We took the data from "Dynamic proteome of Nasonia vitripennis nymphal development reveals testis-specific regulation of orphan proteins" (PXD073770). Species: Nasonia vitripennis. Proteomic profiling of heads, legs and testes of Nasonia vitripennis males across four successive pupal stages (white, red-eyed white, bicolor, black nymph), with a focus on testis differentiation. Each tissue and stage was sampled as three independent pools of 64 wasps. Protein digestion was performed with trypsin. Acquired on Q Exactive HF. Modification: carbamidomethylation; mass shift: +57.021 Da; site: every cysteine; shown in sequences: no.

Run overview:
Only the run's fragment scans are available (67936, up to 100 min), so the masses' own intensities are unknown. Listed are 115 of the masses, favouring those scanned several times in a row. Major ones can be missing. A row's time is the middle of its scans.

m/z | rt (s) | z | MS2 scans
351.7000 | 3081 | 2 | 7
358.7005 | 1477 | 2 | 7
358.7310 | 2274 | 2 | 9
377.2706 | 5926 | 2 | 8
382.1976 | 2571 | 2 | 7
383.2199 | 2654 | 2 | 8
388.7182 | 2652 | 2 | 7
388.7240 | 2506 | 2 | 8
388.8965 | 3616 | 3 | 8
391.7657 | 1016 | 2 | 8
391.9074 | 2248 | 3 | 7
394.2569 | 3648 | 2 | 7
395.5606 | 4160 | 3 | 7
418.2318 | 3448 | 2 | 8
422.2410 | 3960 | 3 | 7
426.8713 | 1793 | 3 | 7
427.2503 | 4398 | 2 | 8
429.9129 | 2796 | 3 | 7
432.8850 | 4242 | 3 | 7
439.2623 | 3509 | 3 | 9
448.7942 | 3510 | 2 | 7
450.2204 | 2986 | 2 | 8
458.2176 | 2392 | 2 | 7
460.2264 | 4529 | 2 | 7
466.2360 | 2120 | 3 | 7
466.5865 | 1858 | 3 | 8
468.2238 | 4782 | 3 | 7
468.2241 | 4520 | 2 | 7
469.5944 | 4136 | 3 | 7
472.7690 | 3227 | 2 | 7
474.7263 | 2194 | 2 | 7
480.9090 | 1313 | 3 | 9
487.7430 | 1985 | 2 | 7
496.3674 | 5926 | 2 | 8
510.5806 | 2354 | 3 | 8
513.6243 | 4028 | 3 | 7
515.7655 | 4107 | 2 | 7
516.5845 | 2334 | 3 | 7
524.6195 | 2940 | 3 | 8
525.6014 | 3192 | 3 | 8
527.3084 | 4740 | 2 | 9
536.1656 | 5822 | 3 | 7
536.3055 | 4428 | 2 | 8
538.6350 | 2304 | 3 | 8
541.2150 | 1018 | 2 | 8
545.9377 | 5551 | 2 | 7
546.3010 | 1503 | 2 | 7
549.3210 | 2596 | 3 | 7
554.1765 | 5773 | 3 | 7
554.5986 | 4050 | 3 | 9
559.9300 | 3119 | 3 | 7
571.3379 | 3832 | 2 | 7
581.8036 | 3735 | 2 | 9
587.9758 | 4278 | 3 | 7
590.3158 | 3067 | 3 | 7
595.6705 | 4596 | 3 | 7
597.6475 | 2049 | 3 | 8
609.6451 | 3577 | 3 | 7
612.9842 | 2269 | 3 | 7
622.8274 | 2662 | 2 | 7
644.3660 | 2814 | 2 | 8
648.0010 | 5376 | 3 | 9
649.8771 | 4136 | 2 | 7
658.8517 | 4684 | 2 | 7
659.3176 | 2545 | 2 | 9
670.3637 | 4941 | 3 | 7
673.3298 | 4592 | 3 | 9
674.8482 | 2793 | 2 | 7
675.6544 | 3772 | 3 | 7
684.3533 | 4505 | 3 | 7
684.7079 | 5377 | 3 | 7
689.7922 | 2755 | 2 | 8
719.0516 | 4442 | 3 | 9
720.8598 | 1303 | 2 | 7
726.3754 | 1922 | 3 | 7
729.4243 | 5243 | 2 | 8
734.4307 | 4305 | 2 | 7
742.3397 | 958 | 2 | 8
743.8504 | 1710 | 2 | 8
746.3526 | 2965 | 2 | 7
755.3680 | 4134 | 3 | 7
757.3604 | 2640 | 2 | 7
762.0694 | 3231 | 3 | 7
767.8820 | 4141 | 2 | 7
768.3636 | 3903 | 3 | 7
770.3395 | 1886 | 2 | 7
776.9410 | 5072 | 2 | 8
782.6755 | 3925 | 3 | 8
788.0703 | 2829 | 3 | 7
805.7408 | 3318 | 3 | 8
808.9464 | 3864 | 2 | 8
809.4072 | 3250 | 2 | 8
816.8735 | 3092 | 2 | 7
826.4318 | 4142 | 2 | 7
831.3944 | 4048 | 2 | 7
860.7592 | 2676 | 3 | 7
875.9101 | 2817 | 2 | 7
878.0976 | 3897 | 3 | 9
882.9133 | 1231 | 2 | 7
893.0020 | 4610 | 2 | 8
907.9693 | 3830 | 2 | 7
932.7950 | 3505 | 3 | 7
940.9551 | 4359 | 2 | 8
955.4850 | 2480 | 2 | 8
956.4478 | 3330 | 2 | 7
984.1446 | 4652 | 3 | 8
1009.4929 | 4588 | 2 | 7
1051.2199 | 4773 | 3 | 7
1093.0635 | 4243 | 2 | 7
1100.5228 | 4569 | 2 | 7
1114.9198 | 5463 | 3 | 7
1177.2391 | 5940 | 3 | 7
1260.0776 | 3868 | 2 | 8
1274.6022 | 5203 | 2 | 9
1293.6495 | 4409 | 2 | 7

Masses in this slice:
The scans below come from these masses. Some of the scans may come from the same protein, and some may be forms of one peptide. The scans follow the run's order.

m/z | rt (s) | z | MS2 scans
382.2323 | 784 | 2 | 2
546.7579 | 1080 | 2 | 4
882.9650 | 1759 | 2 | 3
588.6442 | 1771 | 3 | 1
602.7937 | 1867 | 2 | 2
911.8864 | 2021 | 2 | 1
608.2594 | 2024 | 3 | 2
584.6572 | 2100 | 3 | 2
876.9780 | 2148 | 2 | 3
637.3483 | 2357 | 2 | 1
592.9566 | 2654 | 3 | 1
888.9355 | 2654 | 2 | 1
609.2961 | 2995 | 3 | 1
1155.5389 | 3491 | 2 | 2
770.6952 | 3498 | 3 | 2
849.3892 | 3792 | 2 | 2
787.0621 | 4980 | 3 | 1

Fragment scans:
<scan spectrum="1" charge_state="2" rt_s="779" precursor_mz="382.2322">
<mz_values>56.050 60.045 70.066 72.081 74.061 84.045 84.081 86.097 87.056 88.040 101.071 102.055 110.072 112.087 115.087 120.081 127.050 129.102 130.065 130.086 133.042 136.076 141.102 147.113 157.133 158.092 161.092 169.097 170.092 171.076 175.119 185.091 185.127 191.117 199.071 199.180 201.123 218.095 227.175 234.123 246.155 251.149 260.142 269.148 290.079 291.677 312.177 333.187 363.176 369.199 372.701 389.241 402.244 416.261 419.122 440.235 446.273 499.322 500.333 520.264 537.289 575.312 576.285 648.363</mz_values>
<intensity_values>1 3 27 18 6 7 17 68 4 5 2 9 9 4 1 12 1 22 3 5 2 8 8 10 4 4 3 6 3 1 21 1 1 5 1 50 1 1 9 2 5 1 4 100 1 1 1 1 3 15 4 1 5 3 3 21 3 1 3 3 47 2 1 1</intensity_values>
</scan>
Labelled peaks: y5^2 at 269.148 | imm(L/I) at 86.097 | a2 at 199.180 | y5 at 537.289 | imm(P) at 70.066 | y4 at 440.235 | y1 at 175.119 | y3 at 369.199 | imm(H) at 110.072 | b2 at 227.175 | internal PA-CO at 141.102 | internal PA at 169.097 | y1-NH3 at 158.092 | imm(R-NH3) at 112.087 | internal PAGH at 363.176 | y5-NH3 at 520.264 | y2 at 312.177
Interpretation: LIPAGHR 98%
Protein: Titin (A0A7M7QQV0)

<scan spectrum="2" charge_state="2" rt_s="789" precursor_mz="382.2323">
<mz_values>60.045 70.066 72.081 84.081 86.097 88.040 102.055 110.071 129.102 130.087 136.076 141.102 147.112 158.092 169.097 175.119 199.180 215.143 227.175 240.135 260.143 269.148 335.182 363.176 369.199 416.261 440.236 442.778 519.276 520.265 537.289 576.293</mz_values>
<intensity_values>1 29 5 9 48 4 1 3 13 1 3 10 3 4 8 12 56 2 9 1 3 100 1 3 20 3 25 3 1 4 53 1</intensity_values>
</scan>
Same precursor as scan 1 and at about the same time. Shared peaks include scan 1's b2, y1, y3, y4, y5 and y5^2.
Labelled peaks: y5^2 at 269.148 | a2 at 199.180 | y5 at 537.289 | imm(L/I) at 86.097 | imm(P) at 70.066 | y4 at 440.236 | y3 at 369.199 | y1 at 175.119 | internal PA-CO at 141.102 | b2 at 227.175 | internal PA at 169.097 | y1-NH3 at 158.092 | y5-NH3 at 520.265 | imm(H) at 110.071 | internal PAGH at 363.176
Interpretation: LIPAGHR 98%
Protein: Titin (A0A7M7QQV0)

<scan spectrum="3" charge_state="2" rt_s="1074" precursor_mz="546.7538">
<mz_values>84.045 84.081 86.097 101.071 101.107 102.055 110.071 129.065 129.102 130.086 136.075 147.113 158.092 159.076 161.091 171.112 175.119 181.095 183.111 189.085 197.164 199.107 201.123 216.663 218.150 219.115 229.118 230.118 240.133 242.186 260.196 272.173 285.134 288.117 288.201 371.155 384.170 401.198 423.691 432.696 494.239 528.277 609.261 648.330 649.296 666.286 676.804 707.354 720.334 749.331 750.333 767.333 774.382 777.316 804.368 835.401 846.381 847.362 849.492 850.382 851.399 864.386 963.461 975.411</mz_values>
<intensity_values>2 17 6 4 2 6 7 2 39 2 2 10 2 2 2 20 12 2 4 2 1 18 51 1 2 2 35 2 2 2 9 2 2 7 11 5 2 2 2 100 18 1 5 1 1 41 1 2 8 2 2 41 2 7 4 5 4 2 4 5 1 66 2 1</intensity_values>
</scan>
Labelled peaks: y8^2 at 432.696 | y8 at 864.386 | a2 at 201.123 | y6 at 666.286 | y7 at 767.333 | b2 at 229.118 | internal PT-CO at 171.112 | internal PT at 199.107 | y4 at 494.239 | y1 at 175.119 | imm(E) at 102.055 | internal PTGD at 371.155 | y5 at 609.261 | y8-H2O at 846.381 | internal TG at 159.076 | y8-H2O^2 at 423.691 | y8-NH3 at 847.362 | y7^2 at 384.170 | internal ST at 189.085 | internal PT-H2O at 181.095 | imm(E-H2O) at 84.045 | y1-NH3 at 158.092 | internal ST-CO at 161.091 | y9-H2O at 975.411
Interpretation: VEPTGDSTMR 99%
Protein: Titin (A0A7M7QQV0)

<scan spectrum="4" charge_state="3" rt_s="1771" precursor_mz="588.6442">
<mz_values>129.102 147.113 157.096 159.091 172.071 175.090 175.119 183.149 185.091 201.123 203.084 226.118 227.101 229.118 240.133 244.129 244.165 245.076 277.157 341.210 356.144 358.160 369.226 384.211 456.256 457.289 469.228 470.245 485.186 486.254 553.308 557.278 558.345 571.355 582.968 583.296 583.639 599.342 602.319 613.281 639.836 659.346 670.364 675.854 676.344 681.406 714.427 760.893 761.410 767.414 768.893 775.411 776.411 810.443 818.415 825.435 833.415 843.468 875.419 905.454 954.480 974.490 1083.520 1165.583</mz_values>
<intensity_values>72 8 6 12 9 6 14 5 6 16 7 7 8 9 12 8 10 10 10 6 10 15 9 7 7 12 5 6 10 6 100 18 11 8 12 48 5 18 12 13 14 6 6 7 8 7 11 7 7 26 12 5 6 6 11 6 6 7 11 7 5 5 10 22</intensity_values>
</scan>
Labelled peaks: y5 at 553.308 | y10^2 at 583.296 | y10 at 1165.583 | b5 at 599.342 | internal DEI at 358.160 | y11^2 at 639.836 | y1 at 175.119 | internal PEEEK at 613.281 | p-NH3^3 at 582.968 | y14^2 at 818.415 | y5^2 at 277.157 | internal DE at 245.076 | internal PEEE at 485.186 | b3-NH3 at 356.144 | b9 at 1083.520 | y3 at 369.226 | b2-NH3 at 227.101 | b2 at 244.129 | b2-H2O at 226.118 | y6 at 681.406 | y4 at 456.256 | y13^2 at 760.893 | y8^2 at 470.245 | b4 at 486.254 | b7 at 825.435 | internal PS at 185.091 | y6^2 at 341.210 | internal PS-CO at 157.096 | y7 at 810.443 | b8 at 954.480 | b4-NH3 at 469.228
Interpretation: KDEILPEEEKPSPPR 99%
Protein: Titin (A0A7M7QQV0)

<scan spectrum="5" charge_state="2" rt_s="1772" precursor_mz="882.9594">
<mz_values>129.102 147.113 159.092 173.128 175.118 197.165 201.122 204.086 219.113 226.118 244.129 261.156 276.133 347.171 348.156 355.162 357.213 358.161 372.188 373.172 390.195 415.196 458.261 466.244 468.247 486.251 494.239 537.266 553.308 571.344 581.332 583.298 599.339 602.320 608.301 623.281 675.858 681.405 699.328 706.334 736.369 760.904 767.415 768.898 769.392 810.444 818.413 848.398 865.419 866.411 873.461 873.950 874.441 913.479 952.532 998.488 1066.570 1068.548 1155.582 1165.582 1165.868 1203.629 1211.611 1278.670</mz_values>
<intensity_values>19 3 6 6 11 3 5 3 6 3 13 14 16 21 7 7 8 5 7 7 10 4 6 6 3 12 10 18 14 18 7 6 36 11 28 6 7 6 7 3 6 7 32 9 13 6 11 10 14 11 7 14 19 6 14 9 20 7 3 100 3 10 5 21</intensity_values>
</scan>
Labelled peaks: y10 at 1165.582 | b5 at 599.339 | y11 at 1278.670 | a5 at 571.344 | y5 at 553.308 | p-NH3^2 at 873.950 | b2 at 244.129 | b4 at 486.251 | y1 at 175.118 | y14^2 at 818.413 | b5-H2O at 581.332 | b3 at 373.172 | b3-H2O at 355.162 | p-H2O^2 at 873.461 | y13^2 at 760.904 | a4 at 458.261 | y10^2 at 583.298 | y7 at 810.444 | y6 at 681.405 | b10 at 1211.611 | internal DEI at 358.161 | b2-H2O at 226.118 | b4-H2O at 468.247
Interpretation: KDEILPEEEKPSPPR via the M+1 peak 99%
Protein: Titin (A0A7M7QQV0)

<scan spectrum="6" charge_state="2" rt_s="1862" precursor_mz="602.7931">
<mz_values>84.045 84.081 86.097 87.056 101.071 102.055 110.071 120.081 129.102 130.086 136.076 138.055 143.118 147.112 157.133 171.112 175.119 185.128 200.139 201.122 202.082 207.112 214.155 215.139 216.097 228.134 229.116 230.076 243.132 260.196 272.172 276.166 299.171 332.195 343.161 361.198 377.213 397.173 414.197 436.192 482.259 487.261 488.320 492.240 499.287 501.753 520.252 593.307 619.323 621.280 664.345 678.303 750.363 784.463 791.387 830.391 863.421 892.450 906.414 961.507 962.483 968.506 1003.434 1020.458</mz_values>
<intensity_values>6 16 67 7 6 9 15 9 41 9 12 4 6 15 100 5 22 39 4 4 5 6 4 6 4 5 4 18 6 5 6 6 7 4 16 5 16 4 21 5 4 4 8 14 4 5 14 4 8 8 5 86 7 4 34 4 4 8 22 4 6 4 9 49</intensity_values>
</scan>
Labelled peaks: a2 at 157.133 | y6 at 678.303 | imm(L/I) at 86.097 | y9 at 1020.458 | b2 at 185.128 | y7 at 791.387 | y8 at 906.414 | y1 at 175.119 | b4 at 414.197 | internal ND at 230.076 | internal IND at 343.161 | y3 at 377.213 | y4 at 492.240 | imm(E) at 102.055 | y9-NH3 at 1003.434 | y5 at 621.280 | b3 at 299.171 | imm(N) at 87.056 | imm(E-H2O) at 84.045 | y2 at 276.166 | internal LG-CO at 143.118 | internal ND-CO at 202.082 | internal LG at 171.112 | internal IN at 228.134 | internal DL-CO at 201.122 | internal DL at 229.116 | internal IN-CO at 200.139 | b4-NH3 at 397.173
Interpretation: AINDLGEDTTR 99%
Protein: Titin (A0A7M7QQV0)

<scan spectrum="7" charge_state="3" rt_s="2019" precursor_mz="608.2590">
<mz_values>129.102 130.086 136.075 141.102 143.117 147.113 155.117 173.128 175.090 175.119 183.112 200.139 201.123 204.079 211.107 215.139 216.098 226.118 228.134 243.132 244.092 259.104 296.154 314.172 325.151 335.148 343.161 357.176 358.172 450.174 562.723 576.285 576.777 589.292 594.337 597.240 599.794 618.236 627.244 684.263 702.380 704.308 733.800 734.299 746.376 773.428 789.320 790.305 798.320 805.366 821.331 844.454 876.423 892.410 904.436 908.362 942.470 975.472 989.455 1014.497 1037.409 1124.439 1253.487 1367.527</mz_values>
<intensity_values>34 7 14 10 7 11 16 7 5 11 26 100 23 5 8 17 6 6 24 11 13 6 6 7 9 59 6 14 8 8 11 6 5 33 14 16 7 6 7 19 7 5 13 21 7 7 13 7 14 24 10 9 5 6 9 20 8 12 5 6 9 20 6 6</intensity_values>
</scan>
Labelled peaks: a2 at 200.139 | y2 at 335.148 | b2 at 228.134 | y5 at 734.299 | y9 at 1124.439 | y7 at 908.362 | y11^2 at 684.263 | internal IE-CO at 215.139 | y4 at 597.240 | y13^2 at 798.320 | b3 at 357.176 | y12^2 at 733.800 | y13-H2O^2 at 789.320 | internal NE at 244.092 | y1 at 175.119 | internal IE at 243.132 | y9^2 at 562.723 | y6 at 821.331 | y8 at 1037.409 | internal EVN-H2O at 325.151 | b2-NH3 at 211.107 | y3 at 450.174 | y10^2 at 627.244 | y10 at 1253.487 | internal EVN at 343.161 | y11 at 1367.527 | internal NE-CO at 216.098 | y10-H2O^2 at 618.236
Interpretation: NIEVNESESSHFDCR 99%
Protein: Titin (A0A7M7QQV0)

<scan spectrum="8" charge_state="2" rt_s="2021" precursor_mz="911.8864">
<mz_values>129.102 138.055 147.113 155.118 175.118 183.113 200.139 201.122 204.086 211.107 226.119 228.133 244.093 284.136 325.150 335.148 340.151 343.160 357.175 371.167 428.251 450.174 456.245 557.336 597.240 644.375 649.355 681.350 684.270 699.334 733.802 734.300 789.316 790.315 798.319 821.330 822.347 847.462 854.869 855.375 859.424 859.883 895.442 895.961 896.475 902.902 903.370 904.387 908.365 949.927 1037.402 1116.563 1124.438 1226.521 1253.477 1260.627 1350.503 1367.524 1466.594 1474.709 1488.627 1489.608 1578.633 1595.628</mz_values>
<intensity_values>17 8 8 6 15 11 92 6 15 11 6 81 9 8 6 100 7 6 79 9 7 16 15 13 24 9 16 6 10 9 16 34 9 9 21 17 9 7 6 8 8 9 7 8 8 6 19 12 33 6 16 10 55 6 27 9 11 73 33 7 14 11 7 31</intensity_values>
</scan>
The same neutral mass as scan 7, in a different charge state and at about the same time. Shared peaks include that scan's y7, y8, y9, y10, y11, y11^2, y12^2 and y13^2.
Labelled peaks: y2 at 335.148 | a2 at 200.139 | b2 at 228.133 | b3 at 357.175 | y11 at 1367.524 | y9 at 1124.438 | y5 at 734.300 | y12 at 1466.594 | y7 at 908.365 | y13 at 1595.628 | y10 at 1253.477 | y4 at 597.240 | y13^2 at 798.319 | p-NH3^2 at 903.370 | y6 at 821.330 | y12^2 at 733.802 | y8 at 1037.402 | y3 at 450.174 | y1 at 175.118 | b4 at 456.245 | b13 at 1488.627 | b2-NH3 at 211.107 | y11-NH3 at 1350.503 | y11^2 at 684.270 | b6 at 699.334 | y13-H2O^2 at 789.316 | internal NE at 244.093 | y14^2+i at 855.375 | b3-NH3 at 340.151 | a4 at 428.251 | b11 at 1226.521 | internal EVN-H2O at 325.150 | y14^2 at 854.869 | internal EVN at 343.160
Interpretation: NIEVNESESSHFDCR 99%
Protein: Titin (A0A7M7QQV0)

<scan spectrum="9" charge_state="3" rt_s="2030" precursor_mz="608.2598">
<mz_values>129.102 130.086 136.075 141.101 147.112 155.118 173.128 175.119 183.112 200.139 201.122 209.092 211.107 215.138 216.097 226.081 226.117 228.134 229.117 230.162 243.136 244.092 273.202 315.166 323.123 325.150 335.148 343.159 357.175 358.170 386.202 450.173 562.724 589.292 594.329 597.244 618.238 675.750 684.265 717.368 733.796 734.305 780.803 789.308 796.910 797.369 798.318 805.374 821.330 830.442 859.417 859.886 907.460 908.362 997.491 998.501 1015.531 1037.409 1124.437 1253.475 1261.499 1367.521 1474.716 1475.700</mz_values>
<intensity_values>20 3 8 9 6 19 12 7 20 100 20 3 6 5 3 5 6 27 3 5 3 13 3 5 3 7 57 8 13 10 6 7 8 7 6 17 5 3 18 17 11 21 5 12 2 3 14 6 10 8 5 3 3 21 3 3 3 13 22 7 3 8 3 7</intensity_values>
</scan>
The same neutral mass as scan 8, in a different charge state and at about the same time. Recurring here: that scan's y7, y8, y9, y10, y11, y11^2, y12^2 and y13^2.
Labelled peaks: a2 at 200.139 | y2 at 335.148 | b2 at 228.134 | y9 at 1124.437 | y7 at 908.362 | y5 at 734.305 | internal EV-CO at 201.122 | y11^2 at 684.265 | y4 at 597.244 | y13^2 at 798.318 | b3 at 357.175 | internal NE at 244.092 | y8 at 1037.409 | y13-H2O^2 at 789.308 | y12^2 at 733.796 | y6 at 821.330 | y9^2 at 562.724 | y11 at 1367.521 | internal EVN at 343.159 | internal EVN-H2O at 325.150 | y3 at 450.173 | y10 at 1253.475 | y1 at 175.119 | b2-NH3 at 211.107 | y10-H2O^2 at 618.238 | internal NE-H2O at 226.081 | internal NE-CO at 216.097 | internal EV at 229.117 | y11-NH3^2 at 675.750
Interpretation: NIEVNESESSHFDCR 99%
Protein: Titin (A0A7M7QQV0)

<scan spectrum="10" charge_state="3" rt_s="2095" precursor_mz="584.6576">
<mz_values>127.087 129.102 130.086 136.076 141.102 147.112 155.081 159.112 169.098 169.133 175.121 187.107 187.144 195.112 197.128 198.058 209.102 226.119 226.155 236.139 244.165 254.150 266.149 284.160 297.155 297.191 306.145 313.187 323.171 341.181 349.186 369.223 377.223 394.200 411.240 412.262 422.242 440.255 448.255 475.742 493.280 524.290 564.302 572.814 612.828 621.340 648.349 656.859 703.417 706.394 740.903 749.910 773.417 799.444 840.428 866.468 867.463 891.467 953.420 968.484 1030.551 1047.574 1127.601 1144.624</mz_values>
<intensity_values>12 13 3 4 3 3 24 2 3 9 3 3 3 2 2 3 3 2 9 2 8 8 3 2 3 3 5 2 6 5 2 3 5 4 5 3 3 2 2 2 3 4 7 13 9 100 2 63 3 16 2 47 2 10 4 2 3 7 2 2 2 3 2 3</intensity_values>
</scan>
Labelled peaks: y11^2 at 621.340 | y12^2 at 656.859 | y14^2 at 749.910 | b2 at 155.081 | y13^2 at 706.394 | y10^2 at 572.814 | a2 at 127.087 | y15^2 at 799.444 | internal PV-CO at 169.133 | y11-NH3^2 at 612.828 | a3 at 226.155 | b3 at 254.150 | y10-NH3^2 at 564.302 | b4-H2O at 323.171 | y7^2 at 411.240 | b4 at 341.181 | y9^2 at 524.290 | y9 at 1047.574 | y1 at 175.121 | b6-H2O at 493.280 | y3 at 369.223 | y10 at 1144.624 | internal AP at 169.098 | internal VS at 187.107 | internal APP at 266.149 | b5-H2O at 422.242 | internal AP-CO at 141.102 | b3-H2O at 236.139 | a4 at 313.187 | y10-NH3 at 1127.601 | internal QP at 226.119 | internal PVS at 284.160 | y12-NH3^2 at 648.349 | y9-NH3 at 1030.551 | b5 at 440.255 | internal VS-CO at 159.112 | internal PP at 195.112 | internal PV at 197.128 | b15^2 at 740.903
Interpretation: GPVSVAPPPEAPRQPPR 99%
Protein: Titin (A0A7M7QQV0)

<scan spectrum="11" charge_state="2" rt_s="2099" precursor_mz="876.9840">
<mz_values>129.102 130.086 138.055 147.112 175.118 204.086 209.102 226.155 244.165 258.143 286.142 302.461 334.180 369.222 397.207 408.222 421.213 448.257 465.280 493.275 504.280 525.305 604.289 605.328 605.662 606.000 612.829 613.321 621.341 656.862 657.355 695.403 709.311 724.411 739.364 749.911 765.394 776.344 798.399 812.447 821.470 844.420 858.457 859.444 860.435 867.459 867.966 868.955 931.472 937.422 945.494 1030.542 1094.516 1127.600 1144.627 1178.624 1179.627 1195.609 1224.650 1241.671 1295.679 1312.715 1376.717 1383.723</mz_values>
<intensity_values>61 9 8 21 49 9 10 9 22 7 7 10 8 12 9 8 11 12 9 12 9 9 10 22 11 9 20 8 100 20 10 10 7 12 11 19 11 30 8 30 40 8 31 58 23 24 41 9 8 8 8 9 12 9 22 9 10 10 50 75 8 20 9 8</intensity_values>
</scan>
Labelled peaks: y11^2 at 621.341 | y11 at 1241.671 | y11-NH3 at 1224.650 | y1 at 175.118 | p-NH3^2 at 867.966 | y7 at 821.470 | p-H2O^2 at 867.459 | y10 at 1144.627 | y12 at 1312.715 | y12^2 at 656.862 | y11-NH3^2 at 612.829 | y14^2 at 749.911 | b6-H2O at 493.275 | y3 at 369.222 | a3 at 226.155 | y9-NH3 at 1030.542 | y10-NH3 at 1127.600 | y12-NH3 at 1295.679 | b14 at 1383.723 | b10 at 931.472 | internal SVA at 258.143
Interpretation: GPVSVAPPPEAPRQPPR via the M+1 peak 90%
Protein: Titin (A0A7M7QQV0)

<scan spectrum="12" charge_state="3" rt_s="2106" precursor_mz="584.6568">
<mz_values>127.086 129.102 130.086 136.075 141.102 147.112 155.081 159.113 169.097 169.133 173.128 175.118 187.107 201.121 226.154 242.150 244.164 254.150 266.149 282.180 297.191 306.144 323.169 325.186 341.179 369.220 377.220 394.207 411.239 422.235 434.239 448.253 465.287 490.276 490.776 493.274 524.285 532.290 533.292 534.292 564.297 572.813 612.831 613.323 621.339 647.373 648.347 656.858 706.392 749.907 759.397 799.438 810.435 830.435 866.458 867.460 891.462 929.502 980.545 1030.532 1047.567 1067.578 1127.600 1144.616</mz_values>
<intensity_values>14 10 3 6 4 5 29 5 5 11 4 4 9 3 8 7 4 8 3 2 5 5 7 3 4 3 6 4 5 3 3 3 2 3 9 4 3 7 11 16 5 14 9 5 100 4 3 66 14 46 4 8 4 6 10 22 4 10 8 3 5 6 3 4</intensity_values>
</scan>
Same precursor as scan 10 and at about the same time. Shared peaks include that scan's y9^2, y10, y10^2, y11^2, y12^2, y13^2, y14^2 and y15^2.
Labelled peaks: y11^2 at 621.339 | y12^2 at 656.858 | y14^2 at 749.907 | b2 at 155.081 | y13^2 at 706.392 | a2 at 127.086 | y10^2 at 572.813 | internal VS at 187.107 | y11-NH3^2 at 612.831 | b3 at 254.150 | a3 at 226.154 | y15^2 at 799.438 | b4-H2O at 323.169 | internal VS-CO at 159.113 | internal AP at 169.097 | y7^2 at 411.239 | y10-NH3^2 at 564.297 | y9 at 1047.567 | b4 at 341.179 | b6-H2O at 493.274 | internal AP-CO at 141.102 | y1 at 175.118 | y10 at 1144.616 | y9-NH3 at 1030.532 | y12-NH3^2 at 648.347 | b5-H2O at 422.235 | y3 at 369.220 | y10-NH3 at 1127.600 | y9^2 at 524.285 | internal APP at 266.149
Interpretation: GPVSVAPPPEAPRQPPR 99%
Protein: Titin (A0A7M7QQV0)

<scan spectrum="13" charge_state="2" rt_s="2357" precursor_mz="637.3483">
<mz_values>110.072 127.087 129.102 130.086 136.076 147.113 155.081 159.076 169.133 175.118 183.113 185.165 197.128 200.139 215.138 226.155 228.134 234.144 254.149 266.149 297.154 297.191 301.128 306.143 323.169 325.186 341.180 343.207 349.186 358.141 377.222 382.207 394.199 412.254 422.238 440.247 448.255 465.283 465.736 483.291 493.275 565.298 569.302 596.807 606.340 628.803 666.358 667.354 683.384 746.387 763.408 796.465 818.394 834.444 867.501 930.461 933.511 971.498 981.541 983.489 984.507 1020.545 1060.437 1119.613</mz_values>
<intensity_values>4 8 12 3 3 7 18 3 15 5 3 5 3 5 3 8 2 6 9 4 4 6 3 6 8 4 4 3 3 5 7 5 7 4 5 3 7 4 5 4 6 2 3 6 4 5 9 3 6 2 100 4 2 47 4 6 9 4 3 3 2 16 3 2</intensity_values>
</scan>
Compared with scan 12, the neutral mass is about 478.27 Da lighter. The peaks in common include scan 12's b2, b3, b4 and y1. Moved by the same mass, divided by the ion's charge: scan 12's y9 to 569.302 (y5 here), y10 to 666.358 (y6 here), y11^2 to 382.207 (y7^2 here).
Labelled peaks: y7 at 763.408 | y8 at 834.444 | b2 at 155.081 | y10 at 1020.545 | internal PV-CO at 169.133 | y9 at 933.511 | b3 at 254.149 | y6 at 666.358 | a3 at 226.155 | b4-H2O at 323.169 | a2 at 127.087 | b6-H2O at 493.275 | y7^2 at 382.207 | y1 at 175.118 | b5-H2O at 422.238 | b4 at 341.180 | a5 at 412.254 | internal APP at 266.149 | y3 at 343.207 | internal PV at 197.128 | y5 at 569.302 | b5 at 440.247 | y11 at 1119.613 | y7-NH3 at 746.387 | b11-H2O at 984.507
Interpretation: GPVSVAPPPEAPR 99%
Protein: Titin (A0A7M7QQV0)
Another precursor seems to contribute: NIRDALLANPADRENTK/3 at m/z 637.67, with y1 at 147.113 | b2 at 228.134 | b6 at 683.384 | b7 at 796.465 | b8 at 867.501 | y8 at 930.461 | b9 at 981.541

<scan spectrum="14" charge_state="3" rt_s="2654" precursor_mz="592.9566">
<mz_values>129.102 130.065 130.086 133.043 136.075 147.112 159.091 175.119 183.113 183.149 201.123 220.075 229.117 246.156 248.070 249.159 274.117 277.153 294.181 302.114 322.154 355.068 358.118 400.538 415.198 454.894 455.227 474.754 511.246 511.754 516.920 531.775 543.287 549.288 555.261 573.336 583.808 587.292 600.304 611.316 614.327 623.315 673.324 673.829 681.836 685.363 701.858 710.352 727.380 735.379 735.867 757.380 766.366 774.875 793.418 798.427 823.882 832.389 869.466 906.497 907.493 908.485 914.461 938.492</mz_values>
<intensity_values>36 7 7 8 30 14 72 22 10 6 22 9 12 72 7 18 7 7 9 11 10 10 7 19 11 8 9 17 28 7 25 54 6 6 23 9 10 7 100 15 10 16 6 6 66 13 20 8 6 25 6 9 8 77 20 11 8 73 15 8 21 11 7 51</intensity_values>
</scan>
Labelled peaks: y11^2 at 600.304 | y13^2 at 774.875 | y14^2 at 832.389 | imm(W) at 159.091 | y12^2 at 681.836 | y10^2 at 531.775 | imm(Y) at 136.075 | y13^3 at 516.920 | y7 at 735.379 | y14^3 at 555.261 | a2 at 201.123 | y1 at 175.119 | y9^2 at 474.754 | b2 at 229.117 | internal DW at 302.114 | b3 at 415.198 | y12^3+i at 455.227 | y14-NH3^2 at 823.882 | y12^3 at 454.894 | y13-NH3^2 at 766.366 | internal DW-CO at 274.117 | y12-NH3^2+i at 673.829 | y12-NH3^2 at 673.324
Interpretation: IDWYHNGRPFATGSR 99%
Protein: Titin (A0A7M7QQV0)

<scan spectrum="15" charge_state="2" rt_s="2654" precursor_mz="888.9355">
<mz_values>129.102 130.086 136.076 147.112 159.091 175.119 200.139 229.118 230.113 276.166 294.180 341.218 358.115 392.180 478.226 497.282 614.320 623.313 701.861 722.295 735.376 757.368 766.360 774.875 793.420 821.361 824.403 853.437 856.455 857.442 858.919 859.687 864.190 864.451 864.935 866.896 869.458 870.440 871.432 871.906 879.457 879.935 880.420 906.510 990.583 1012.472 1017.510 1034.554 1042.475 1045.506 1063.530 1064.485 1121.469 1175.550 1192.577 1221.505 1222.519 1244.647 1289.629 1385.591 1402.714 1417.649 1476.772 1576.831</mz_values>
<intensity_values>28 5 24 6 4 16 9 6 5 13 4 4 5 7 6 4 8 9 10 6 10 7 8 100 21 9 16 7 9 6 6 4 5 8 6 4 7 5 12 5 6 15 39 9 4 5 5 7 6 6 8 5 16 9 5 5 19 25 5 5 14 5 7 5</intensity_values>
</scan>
The same neutral mass as scan 14, in a different charge state and at about the same time. Recurring here: scan 14's b2, y1, y7 and y13^2.
Labelled peaks: y13^2 at 774.875 | p-NH3^2 at 880.420 | imm(Y) at 136.076 | y1 at 175.119 | p-H2O^2 at 879.935 | y7 at 735.376 | y13-NH3^2 at 766.360 | b8 at 1042.475 | b2 at 229.118 | y10-NH3 at 1045.506 | internal ATG at 230.113 | imm(W) at 159.091
Interpretation: IDWYHNGRPFATGSR 60%
Protein: Titin (A0A7M7QQV0), if the peptide is right
Another precursor seems to contribute: AKVNSQLQIGLGYQQK/2 at m/z 887.99, with y1 at 147.112 | b2 at 200.139 | y5 at 623.313 | y7 at 793.420 | y9 at 1034.554 | y13 at 1476.772

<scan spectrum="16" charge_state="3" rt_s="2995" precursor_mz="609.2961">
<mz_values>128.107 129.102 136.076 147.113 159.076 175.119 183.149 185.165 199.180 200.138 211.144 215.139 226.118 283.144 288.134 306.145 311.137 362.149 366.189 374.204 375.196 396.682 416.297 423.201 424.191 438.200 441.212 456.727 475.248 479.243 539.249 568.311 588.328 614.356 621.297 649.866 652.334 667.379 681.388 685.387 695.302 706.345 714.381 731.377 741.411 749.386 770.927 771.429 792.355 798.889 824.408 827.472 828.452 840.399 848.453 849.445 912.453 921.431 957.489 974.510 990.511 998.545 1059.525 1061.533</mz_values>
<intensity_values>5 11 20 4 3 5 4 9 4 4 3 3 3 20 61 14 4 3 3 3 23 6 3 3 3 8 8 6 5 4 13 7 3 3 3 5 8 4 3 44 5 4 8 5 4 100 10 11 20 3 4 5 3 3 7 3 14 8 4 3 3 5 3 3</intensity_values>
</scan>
Labelled peaks: y8 at 792.355 | y1-H2O at 129.102 | b8 at 921.431 | y8^2 at 396.682 | y7 at 695.302 | y1 at 147.113 | b6 at 706.345
Interpretation: KSIDFDSQLPSGMSGEK 90%
Protein: Titin (A0A7M7QQV0)
Another precursor seems to contribute: GTFYPLTGM[+15.9949]SK/2 at m/z 609.30, with b2 at 159.076 | b3 at 306.145 | y4 at 438.200 | y5 at 539.249 | y6 at 652.334 | y7 at 749.386 | y8 at 912.453 | y9 at 1059.525

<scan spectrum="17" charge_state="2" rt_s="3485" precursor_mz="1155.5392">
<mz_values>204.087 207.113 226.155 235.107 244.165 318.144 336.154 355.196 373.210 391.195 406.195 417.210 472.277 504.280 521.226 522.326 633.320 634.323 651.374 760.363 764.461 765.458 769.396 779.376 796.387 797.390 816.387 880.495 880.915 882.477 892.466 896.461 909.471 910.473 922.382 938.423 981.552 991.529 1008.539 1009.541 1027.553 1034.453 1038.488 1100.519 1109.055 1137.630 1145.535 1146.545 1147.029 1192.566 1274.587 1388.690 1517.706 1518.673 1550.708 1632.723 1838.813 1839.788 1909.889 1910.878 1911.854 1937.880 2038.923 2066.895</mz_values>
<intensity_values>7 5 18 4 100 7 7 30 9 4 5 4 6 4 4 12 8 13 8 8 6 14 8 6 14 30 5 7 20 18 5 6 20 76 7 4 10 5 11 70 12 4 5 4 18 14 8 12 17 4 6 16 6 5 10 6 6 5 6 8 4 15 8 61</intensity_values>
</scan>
Labelled peaks: y2 at 244.165 | b17 at 2066.895 | y3-H2O at 355.196 | y14^2 at 880.915 | y2-H2O at 226.155 | p-NH3^2 at 1147.029 | y11 at 1388.690 | b16 at 1937.880 | p-H2O^2 at 1146.545 | b13 at 1550.708 | y3 at 373.210 | y6 at 760.363 | a17 at 2038.923 | b3 at 336.154 | b3-H2O at 318.144 | b8 at 922.382 | b11 at 1274.587 | b15 at 1838.813 | y4 at 472.277 | y13^2 at 816.387 | y17^2 at 1038.488 | a2 at 207.113 | b2 at 235.107 | y15^2 at 938.423 | b4-H2O at 417.210 | y9 at 1192.566
Interpretation: SFTVDENEPVRFECQVEPK 99%
Protein: Titin (A0A7M7QQV0)

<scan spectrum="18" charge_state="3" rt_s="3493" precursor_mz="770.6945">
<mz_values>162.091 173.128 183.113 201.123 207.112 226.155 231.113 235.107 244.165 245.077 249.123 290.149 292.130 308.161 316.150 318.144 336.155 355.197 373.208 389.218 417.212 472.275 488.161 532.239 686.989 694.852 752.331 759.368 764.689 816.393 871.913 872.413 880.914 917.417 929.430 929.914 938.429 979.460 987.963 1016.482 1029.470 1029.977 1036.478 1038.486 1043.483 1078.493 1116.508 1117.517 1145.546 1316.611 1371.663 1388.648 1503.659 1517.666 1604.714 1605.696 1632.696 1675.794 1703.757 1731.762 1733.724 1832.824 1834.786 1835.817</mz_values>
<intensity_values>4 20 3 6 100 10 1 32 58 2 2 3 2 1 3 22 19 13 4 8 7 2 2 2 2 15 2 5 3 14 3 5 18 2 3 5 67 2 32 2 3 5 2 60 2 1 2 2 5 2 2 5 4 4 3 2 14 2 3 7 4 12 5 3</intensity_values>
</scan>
The same neutral mass as scan 17, at another charge and at about the same time. Shared peaks include that scan's b3, y2, y3, y4, y13^2, y14^2, y15^2 and y17^2.
Labelled peaks: a2 at 207.112 | y15^2 at 938.429 | y17^2 at 1038.486 | y2 at 244.165 | b2 at 235.107 | y16^2 at 987.963 | b3-H2O at 318.144 | internal TV-CO at 173.128 | b3 at 336.155 | y14^2 at 880.914 | y11^2 at 694.852 | y13^2 at 816.393 | y3-H2O at 355.197 | y2-H2O at 226.155 | b4-H2O at 417.212 | internal TV at 201.123 | y15-NH3^2 at 929.914 | y12^2 at 759.368 | y14-H2O^2+i at 872.413 | y17-NH3^2 at 1029.977 | y3 at 373.208 | p-H2O^3 at 764.689 | internal TV-H2O at 183.113 | y14-H2O^2 at 871.913 | internal TVD at 316.150 | y15-H2O^2 at 929.430 | y8 at 1036.478 | b5-H2O at 532.239 | y4 at 472.275 | internal DE at 245.077 | y11-NH3 at 1371.663 | internal DENE at 488.161 | internal FT at 249.123 | a3 at 308.161 | internal FT-H2O at 231.113
Interpretation: SFTVDENEPVRFECQVEPK 99%
Protein: Titin (A0A7M7QQV0)

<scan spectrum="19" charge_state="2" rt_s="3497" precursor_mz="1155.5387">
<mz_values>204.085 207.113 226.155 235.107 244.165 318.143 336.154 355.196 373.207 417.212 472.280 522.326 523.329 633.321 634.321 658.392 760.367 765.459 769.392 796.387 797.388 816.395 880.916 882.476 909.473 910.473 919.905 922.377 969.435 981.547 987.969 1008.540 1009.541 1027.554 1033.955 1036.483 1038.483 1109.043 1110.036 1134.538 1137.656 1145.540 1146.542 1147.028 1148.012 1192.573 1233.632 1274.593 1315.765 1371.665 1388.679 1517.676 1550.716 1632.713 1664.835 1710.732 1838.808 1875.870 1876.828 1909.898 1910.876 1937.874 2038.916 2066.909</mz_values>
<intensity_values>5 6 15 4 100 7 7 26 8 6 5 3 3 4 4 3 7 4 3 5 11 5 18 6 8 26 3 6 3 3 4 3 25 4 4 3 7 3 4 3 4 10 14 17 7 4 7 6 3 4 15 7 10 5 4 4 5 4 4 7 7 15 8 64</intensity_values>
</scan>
Same precursor as scan 17 and at about the same time. Shared peaks include scan 17's y3, y4, y6, y9, y11, y13^2, y14^2 and y17^2.
Labelled peaks: y2 at 244.165 | b17 at 2066.909 | y3-H2O at 355.196 | y14^2 at 880.916 | p-NH3^2 at 1147.028 | b16 at 1937.874 | y2-H2O at 226.155 | y11 at 1388.679 | p-H2O^2 at 1146.542 | b13 at 1550.716 | y3 at 373.207 | a17 at 2038.916 | b3-H2O at 318.143 | y17^2 at 1038.483 | y6 at 760.367 | b3 at 336.154 | b11 at 1274.593 | b8 at 922.377 | b4-H2O at 417.212 | a2 at 207.113 | y13^2 at 816.395 | b15 at 1838.808 | y4 at 472.280 | y11-NH3 at 1371.665 | y15 at 1875.870 | b2 at 235.107 | y9 at 1192.573 | b17^2 at 1033.955 | b14 at 1710.732 | y16^2 at 987.969 | b16^2 at 969.435 | b15^2 at 919.905 | y8 at 1036.483
Interpretation: SFTVDENEPVRFECQVEPK 99%
Protein: Titin (A0A7M7QQV0)

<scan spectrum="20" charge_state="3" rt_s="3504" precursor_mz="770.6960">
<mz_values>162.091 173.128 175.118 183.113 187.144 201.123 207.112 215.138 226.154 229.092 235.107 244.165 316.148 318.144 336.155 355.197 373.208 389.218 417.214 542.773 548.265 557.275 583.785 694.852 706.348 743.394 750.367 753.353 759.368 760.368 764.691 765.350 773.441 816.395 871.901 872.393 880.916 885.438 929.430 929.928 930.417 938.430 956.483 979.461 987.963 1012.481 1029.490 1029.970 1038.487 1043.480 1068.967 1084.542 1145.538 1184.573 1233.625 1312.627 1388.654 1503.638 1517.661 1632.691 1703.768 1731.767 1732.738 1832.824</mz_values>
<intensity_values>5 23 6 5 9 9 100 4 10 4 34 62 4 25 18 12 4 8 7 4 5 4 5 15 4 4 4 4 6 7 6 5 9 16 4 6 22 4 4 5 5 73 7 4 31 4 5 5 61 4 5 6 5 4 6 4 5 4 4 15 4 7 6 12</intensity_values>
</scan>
The same neutral mass as scan 17, at another charge and at about the same time. Shared peaks include scan 17's b3, y2, y3, y6, y13^2, y14^2, y15^2 and y17^2.
Labelled peaks: a2 at 207.112 | y15^2 at 938.430 | y2 at 244.165 | y17^2 at 1038.487 | b2 at 235.107 | y16^2 at 987.963 | b3-H2O at 318.144 | internal TV-CO at 173.128 | y14^2 at 880.916 | b3 at 336.155 | y13^2 at 816.395 | y11^2 at 694.852 | y3-H2O at 355.197 | y2-H2O at 226.154 | internal TV at 201.123 | b4-H2O at 417.214 | y6 at 760.368 | y12^2 at 759.368 | p-H2O^3 at 764.691 | y17-NH3^2 at 1029.970 | internal TV-H2O at 183.113 | y15-H2O^2+i at 929.928 | y17-H2O^2 at 1029.490 | y3 at 373.208 | internal TVD at 316.148 | y15-H2O^2 at 929.430 | y12-H2O^2 at 750.367
Interpretation: SFTVDENEPVRFECQVEPK 99%
Protein: Titin (A0A7M7QQV0)

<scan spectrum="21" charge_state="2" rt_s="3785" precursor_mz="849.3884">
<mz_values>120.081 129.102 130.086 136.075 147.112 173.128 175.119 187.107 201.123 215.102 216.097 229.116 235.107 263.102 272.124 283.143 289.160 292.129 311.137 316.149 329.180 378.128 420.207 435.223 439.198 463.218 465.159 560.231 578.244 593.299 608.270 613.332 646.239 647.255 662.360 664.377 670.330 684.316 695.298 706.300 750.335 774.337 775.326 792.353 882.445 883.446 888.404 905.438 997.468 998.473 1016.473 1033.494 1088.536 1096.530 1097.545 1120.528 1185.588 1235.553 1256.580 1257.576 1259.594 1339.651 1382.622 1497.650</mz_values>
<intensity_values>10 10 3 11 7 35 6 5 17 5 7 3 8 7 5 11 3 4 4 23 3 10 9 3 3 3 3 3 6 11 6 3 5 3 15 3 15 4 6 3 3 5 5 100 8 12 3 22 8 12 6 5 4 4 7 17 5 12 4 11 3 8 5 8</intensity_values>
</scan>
Relative to scan 16, this peptide measures about 128.10 Da lighter. Recurring here: scan 16's y1, y7 and y8. Shifted by that mass: scan 16's b6 to 578.244 (b5 here).
Labelled peaks: y8 at 792.353 | a2 at 173.128 | b3 at 316.149 | y9 at 905.438 | b2 at 201.123 | y11 at 1120.528 | y12 at 1235.553 | y1-H2O at 129.102 | imm(F) at 120.081 | internal DFD at 378.128 | y4 at 420.207 | y14 at 1497.650 | internal DF-CO at 235.107 | internal DF at 263.102 | internal SQ at 216.097 | y1 at 147.112 | y6 at 608.270 | y7 at 695.298 | y10-NH3 at 1016.473 | b5 at 578.244 | y10 at 1033.494 | y8-H2O at 774.337 | y13 at 1382.622 | b7-H2O at 775.326 | b8-H2O at 888.404 | a4 at 435.223 | y1-NH3 at 130.086 | internal DFDS at 465.159 | internal ID at 229.116 | internal SQL at 329.180 | b5-H2O at 560.231 | b4 at 463.218
Interpretation: SIDFDSQLPSGMSGEK 99%
Protein: Titin (A0A7M7QQV0)

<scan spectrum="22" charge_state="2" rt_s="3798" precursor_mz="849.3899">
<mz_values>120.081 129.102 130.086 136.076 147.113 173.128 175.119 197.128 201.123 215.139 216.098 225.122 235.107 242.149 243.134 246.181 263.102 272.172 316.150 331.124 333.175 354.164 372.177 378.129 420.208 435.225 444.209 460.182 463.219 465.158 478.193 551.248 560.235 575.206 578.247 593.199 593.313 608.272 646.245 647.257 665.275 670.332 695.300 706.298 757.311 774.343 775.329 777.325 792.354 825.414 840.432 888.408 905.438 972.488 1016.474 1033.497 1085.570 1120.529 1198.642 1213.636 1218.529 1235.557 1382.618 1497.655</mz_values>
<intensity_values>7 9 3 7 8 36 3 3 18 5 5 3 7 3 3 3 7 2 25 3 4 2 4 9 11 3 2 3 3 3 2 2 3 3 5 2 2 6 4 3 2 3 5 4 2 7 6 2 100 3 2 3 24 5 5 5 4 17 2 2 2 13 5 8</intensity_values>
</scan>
The same precursor as scan 21 and at about the same time. The peaks in common include that scan's y7, y8, y9, y10, y11, y12, y13 and y14.
Labelled peaks: y8 at 792.354 | a2 at 173.128 | b3 at 316.150 | y9 at 905.438 | b2 at 201.123 | y11 at 1120.529 | y12 at 1235.557 | y4 at 420.208 | y1-H2O at 129.102 | internal DFD at 378.129 | y14 at 1497.655 | y1 at 147.113 | internal DF-CO at 235.107 | internal DF at 263.102 | imm(F) at 120.081 | y8-H2O at 774.343 | y6 at 608.272 | b7-H2O at 775.329 | b5 at 578.247 | y10 at 1033.497 | y7 at 695.300 | y10-NH3 at 1016.474 | internal SQ at 216.098 | y13 at 1382.618 | y3 at 333.175 | y1-NH3 at 130.086 | b8-H2O at 888.408 | internal DFDS at 465.158 | internal PSGMS at 460.182 | internal DSQ at 331.124 | b4 at 463.219 | b5-H2O at 560.235 | a4 at 435.225 | internal QL at 242.149 | internal DSQL at 444.209 | b6 at 665.275 | y5 at 551.248 | internal FDSQ at 478.193 | y12-NH3 at 1218.529
Interpretation: SIDFDSQLPSGMSGEK 99%
Protein: Titin (A0A7M7QQV0)

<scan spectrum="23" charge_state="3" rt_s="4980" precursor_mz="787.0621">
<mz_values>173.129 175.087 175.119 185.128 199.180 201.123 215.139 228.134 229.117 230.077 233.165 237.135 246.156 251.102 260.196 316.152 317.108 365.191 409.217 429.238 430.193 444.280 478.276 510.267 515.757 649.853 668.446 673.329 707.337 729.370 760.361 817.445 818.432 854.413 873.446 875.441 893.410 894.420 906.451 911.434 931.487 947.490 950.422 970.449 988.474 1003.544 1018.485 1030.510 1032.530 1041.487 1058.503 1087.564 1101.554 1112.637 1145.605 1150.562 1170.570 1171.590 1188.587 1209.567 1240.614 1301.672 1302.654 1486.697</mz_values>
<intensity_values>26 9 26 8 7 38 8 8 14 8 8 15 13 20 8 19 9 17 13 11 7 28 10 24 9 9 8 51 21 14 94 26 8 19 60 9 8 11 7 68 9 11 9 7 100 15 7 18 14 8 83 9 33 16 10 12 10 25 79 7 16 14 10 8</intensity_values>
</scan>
Labelled peaks: y8 at 988.474 | y6 at 760.361 | b9 at 1058.503 | y10 at 1188.587 | b8 at 911.434 | y7 at 873.446 | y5 at 673.329 | internal IS at 201.123 | y9 at 1101.554 | internal IS-CO at 173.129 | y1 at 175.119 | b10 at 1171.590 | y4 at 510.267 | internal SY at 251.102 | internal SLD at 316.152 | b7 at 854.413 | a9 at 1030.510 | b3 at 365.191 | b11-H2O at 1240.614 | b2 at 237.135 | y11 at 1301.672 | internal LD at 229.117 | y2 at 246.156 | y3 at 409.217 | b4 at 478.276 | y10-H2O at 1170.570 | internal IN at 228.134 | b9-NH3 at 1041.487 | internal ND at 230.077
Interpretation: VHQINDFGFISLDLSYTYAR 99%
Protein: Titin (A0A7M7QQV0)

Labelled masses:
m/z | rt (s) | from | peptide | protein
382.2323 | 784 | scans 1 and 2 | LIPAGHR | Titin (A0A7M7QQV0)
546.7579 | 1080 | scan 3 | VEPTGDSTMR | Titin (A0A7M7QQV0)
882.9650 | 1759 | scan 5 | KDEILPEEEKPSPPR via the M+1 peak | Titin (A0A7M7QQV0)
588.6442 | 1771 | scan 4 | KDEILPEEEKPSPPR | Titin (A0A7M7QQV0)
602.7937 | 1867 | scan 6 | AINDLGEDTTR | Titin (A0A7M7QQV0)
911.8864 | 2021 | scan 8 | NIEVNESESSHFDCR | Titin (A0A7M7QQV0)
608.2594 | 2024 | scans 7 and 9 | NIEVNESESSHFDCR | Titin (A0A7M7QQV0)
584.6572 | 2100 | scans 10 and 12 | GPVSVAPPPEAPRQPPR | Titin (A0A7M7QQV0)
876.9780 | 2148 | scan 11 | GPVSVAPPPEAPRQPPR via the M+1 peak | Titin (A0A7M7QQV0)
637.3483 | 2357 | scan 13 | GPVSVAPPPEAPR | Titin (A0A7M7QQV0)
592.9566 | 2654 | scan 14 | IDWYHNGRPFATGSR | Titin (A0A7M7QQV0)
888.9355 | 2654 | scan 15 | IDWYHNGRPFATGSR (uncertain) | Titin (A0A7M7QQV0), if the peptide is right
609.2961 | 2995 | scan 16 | KSIDFDSQLPSGMSGEK | Titin (A0A7M7QQV0)
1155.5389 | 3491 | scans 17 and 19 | SFTVDENEPVRFECQVEPK | Titin (A0A7M7QQV0)
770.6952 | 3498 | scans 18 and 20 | SFTVDENEPVRFECQVEPK | Titin (A0A7M7QQV0)
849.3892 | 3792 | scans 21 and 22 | SIDFDSQLPSGMSGEK | Titin (A0A7M7QQV0)
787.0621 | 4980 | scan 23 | VHQINDFGFISLDLSYTYAR | Titin (A0A7M7QQV0)

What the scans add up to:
- Scans 1, 2, 3, 4, 5, 6, 7, 8, 9, 10, 11, 12, 13, 14, 16, 17, 18, 19, 20, 21, 22 and 23: 12 peptides of Titin (A0A7M7QQV0). These scans cover residues 3655-3669, 3676-3735, 3763-3779, 3786-3802, 3809-3827, 3842-3848 and 3877-3887 of its 20151 residues. Scan 15 may belong here too.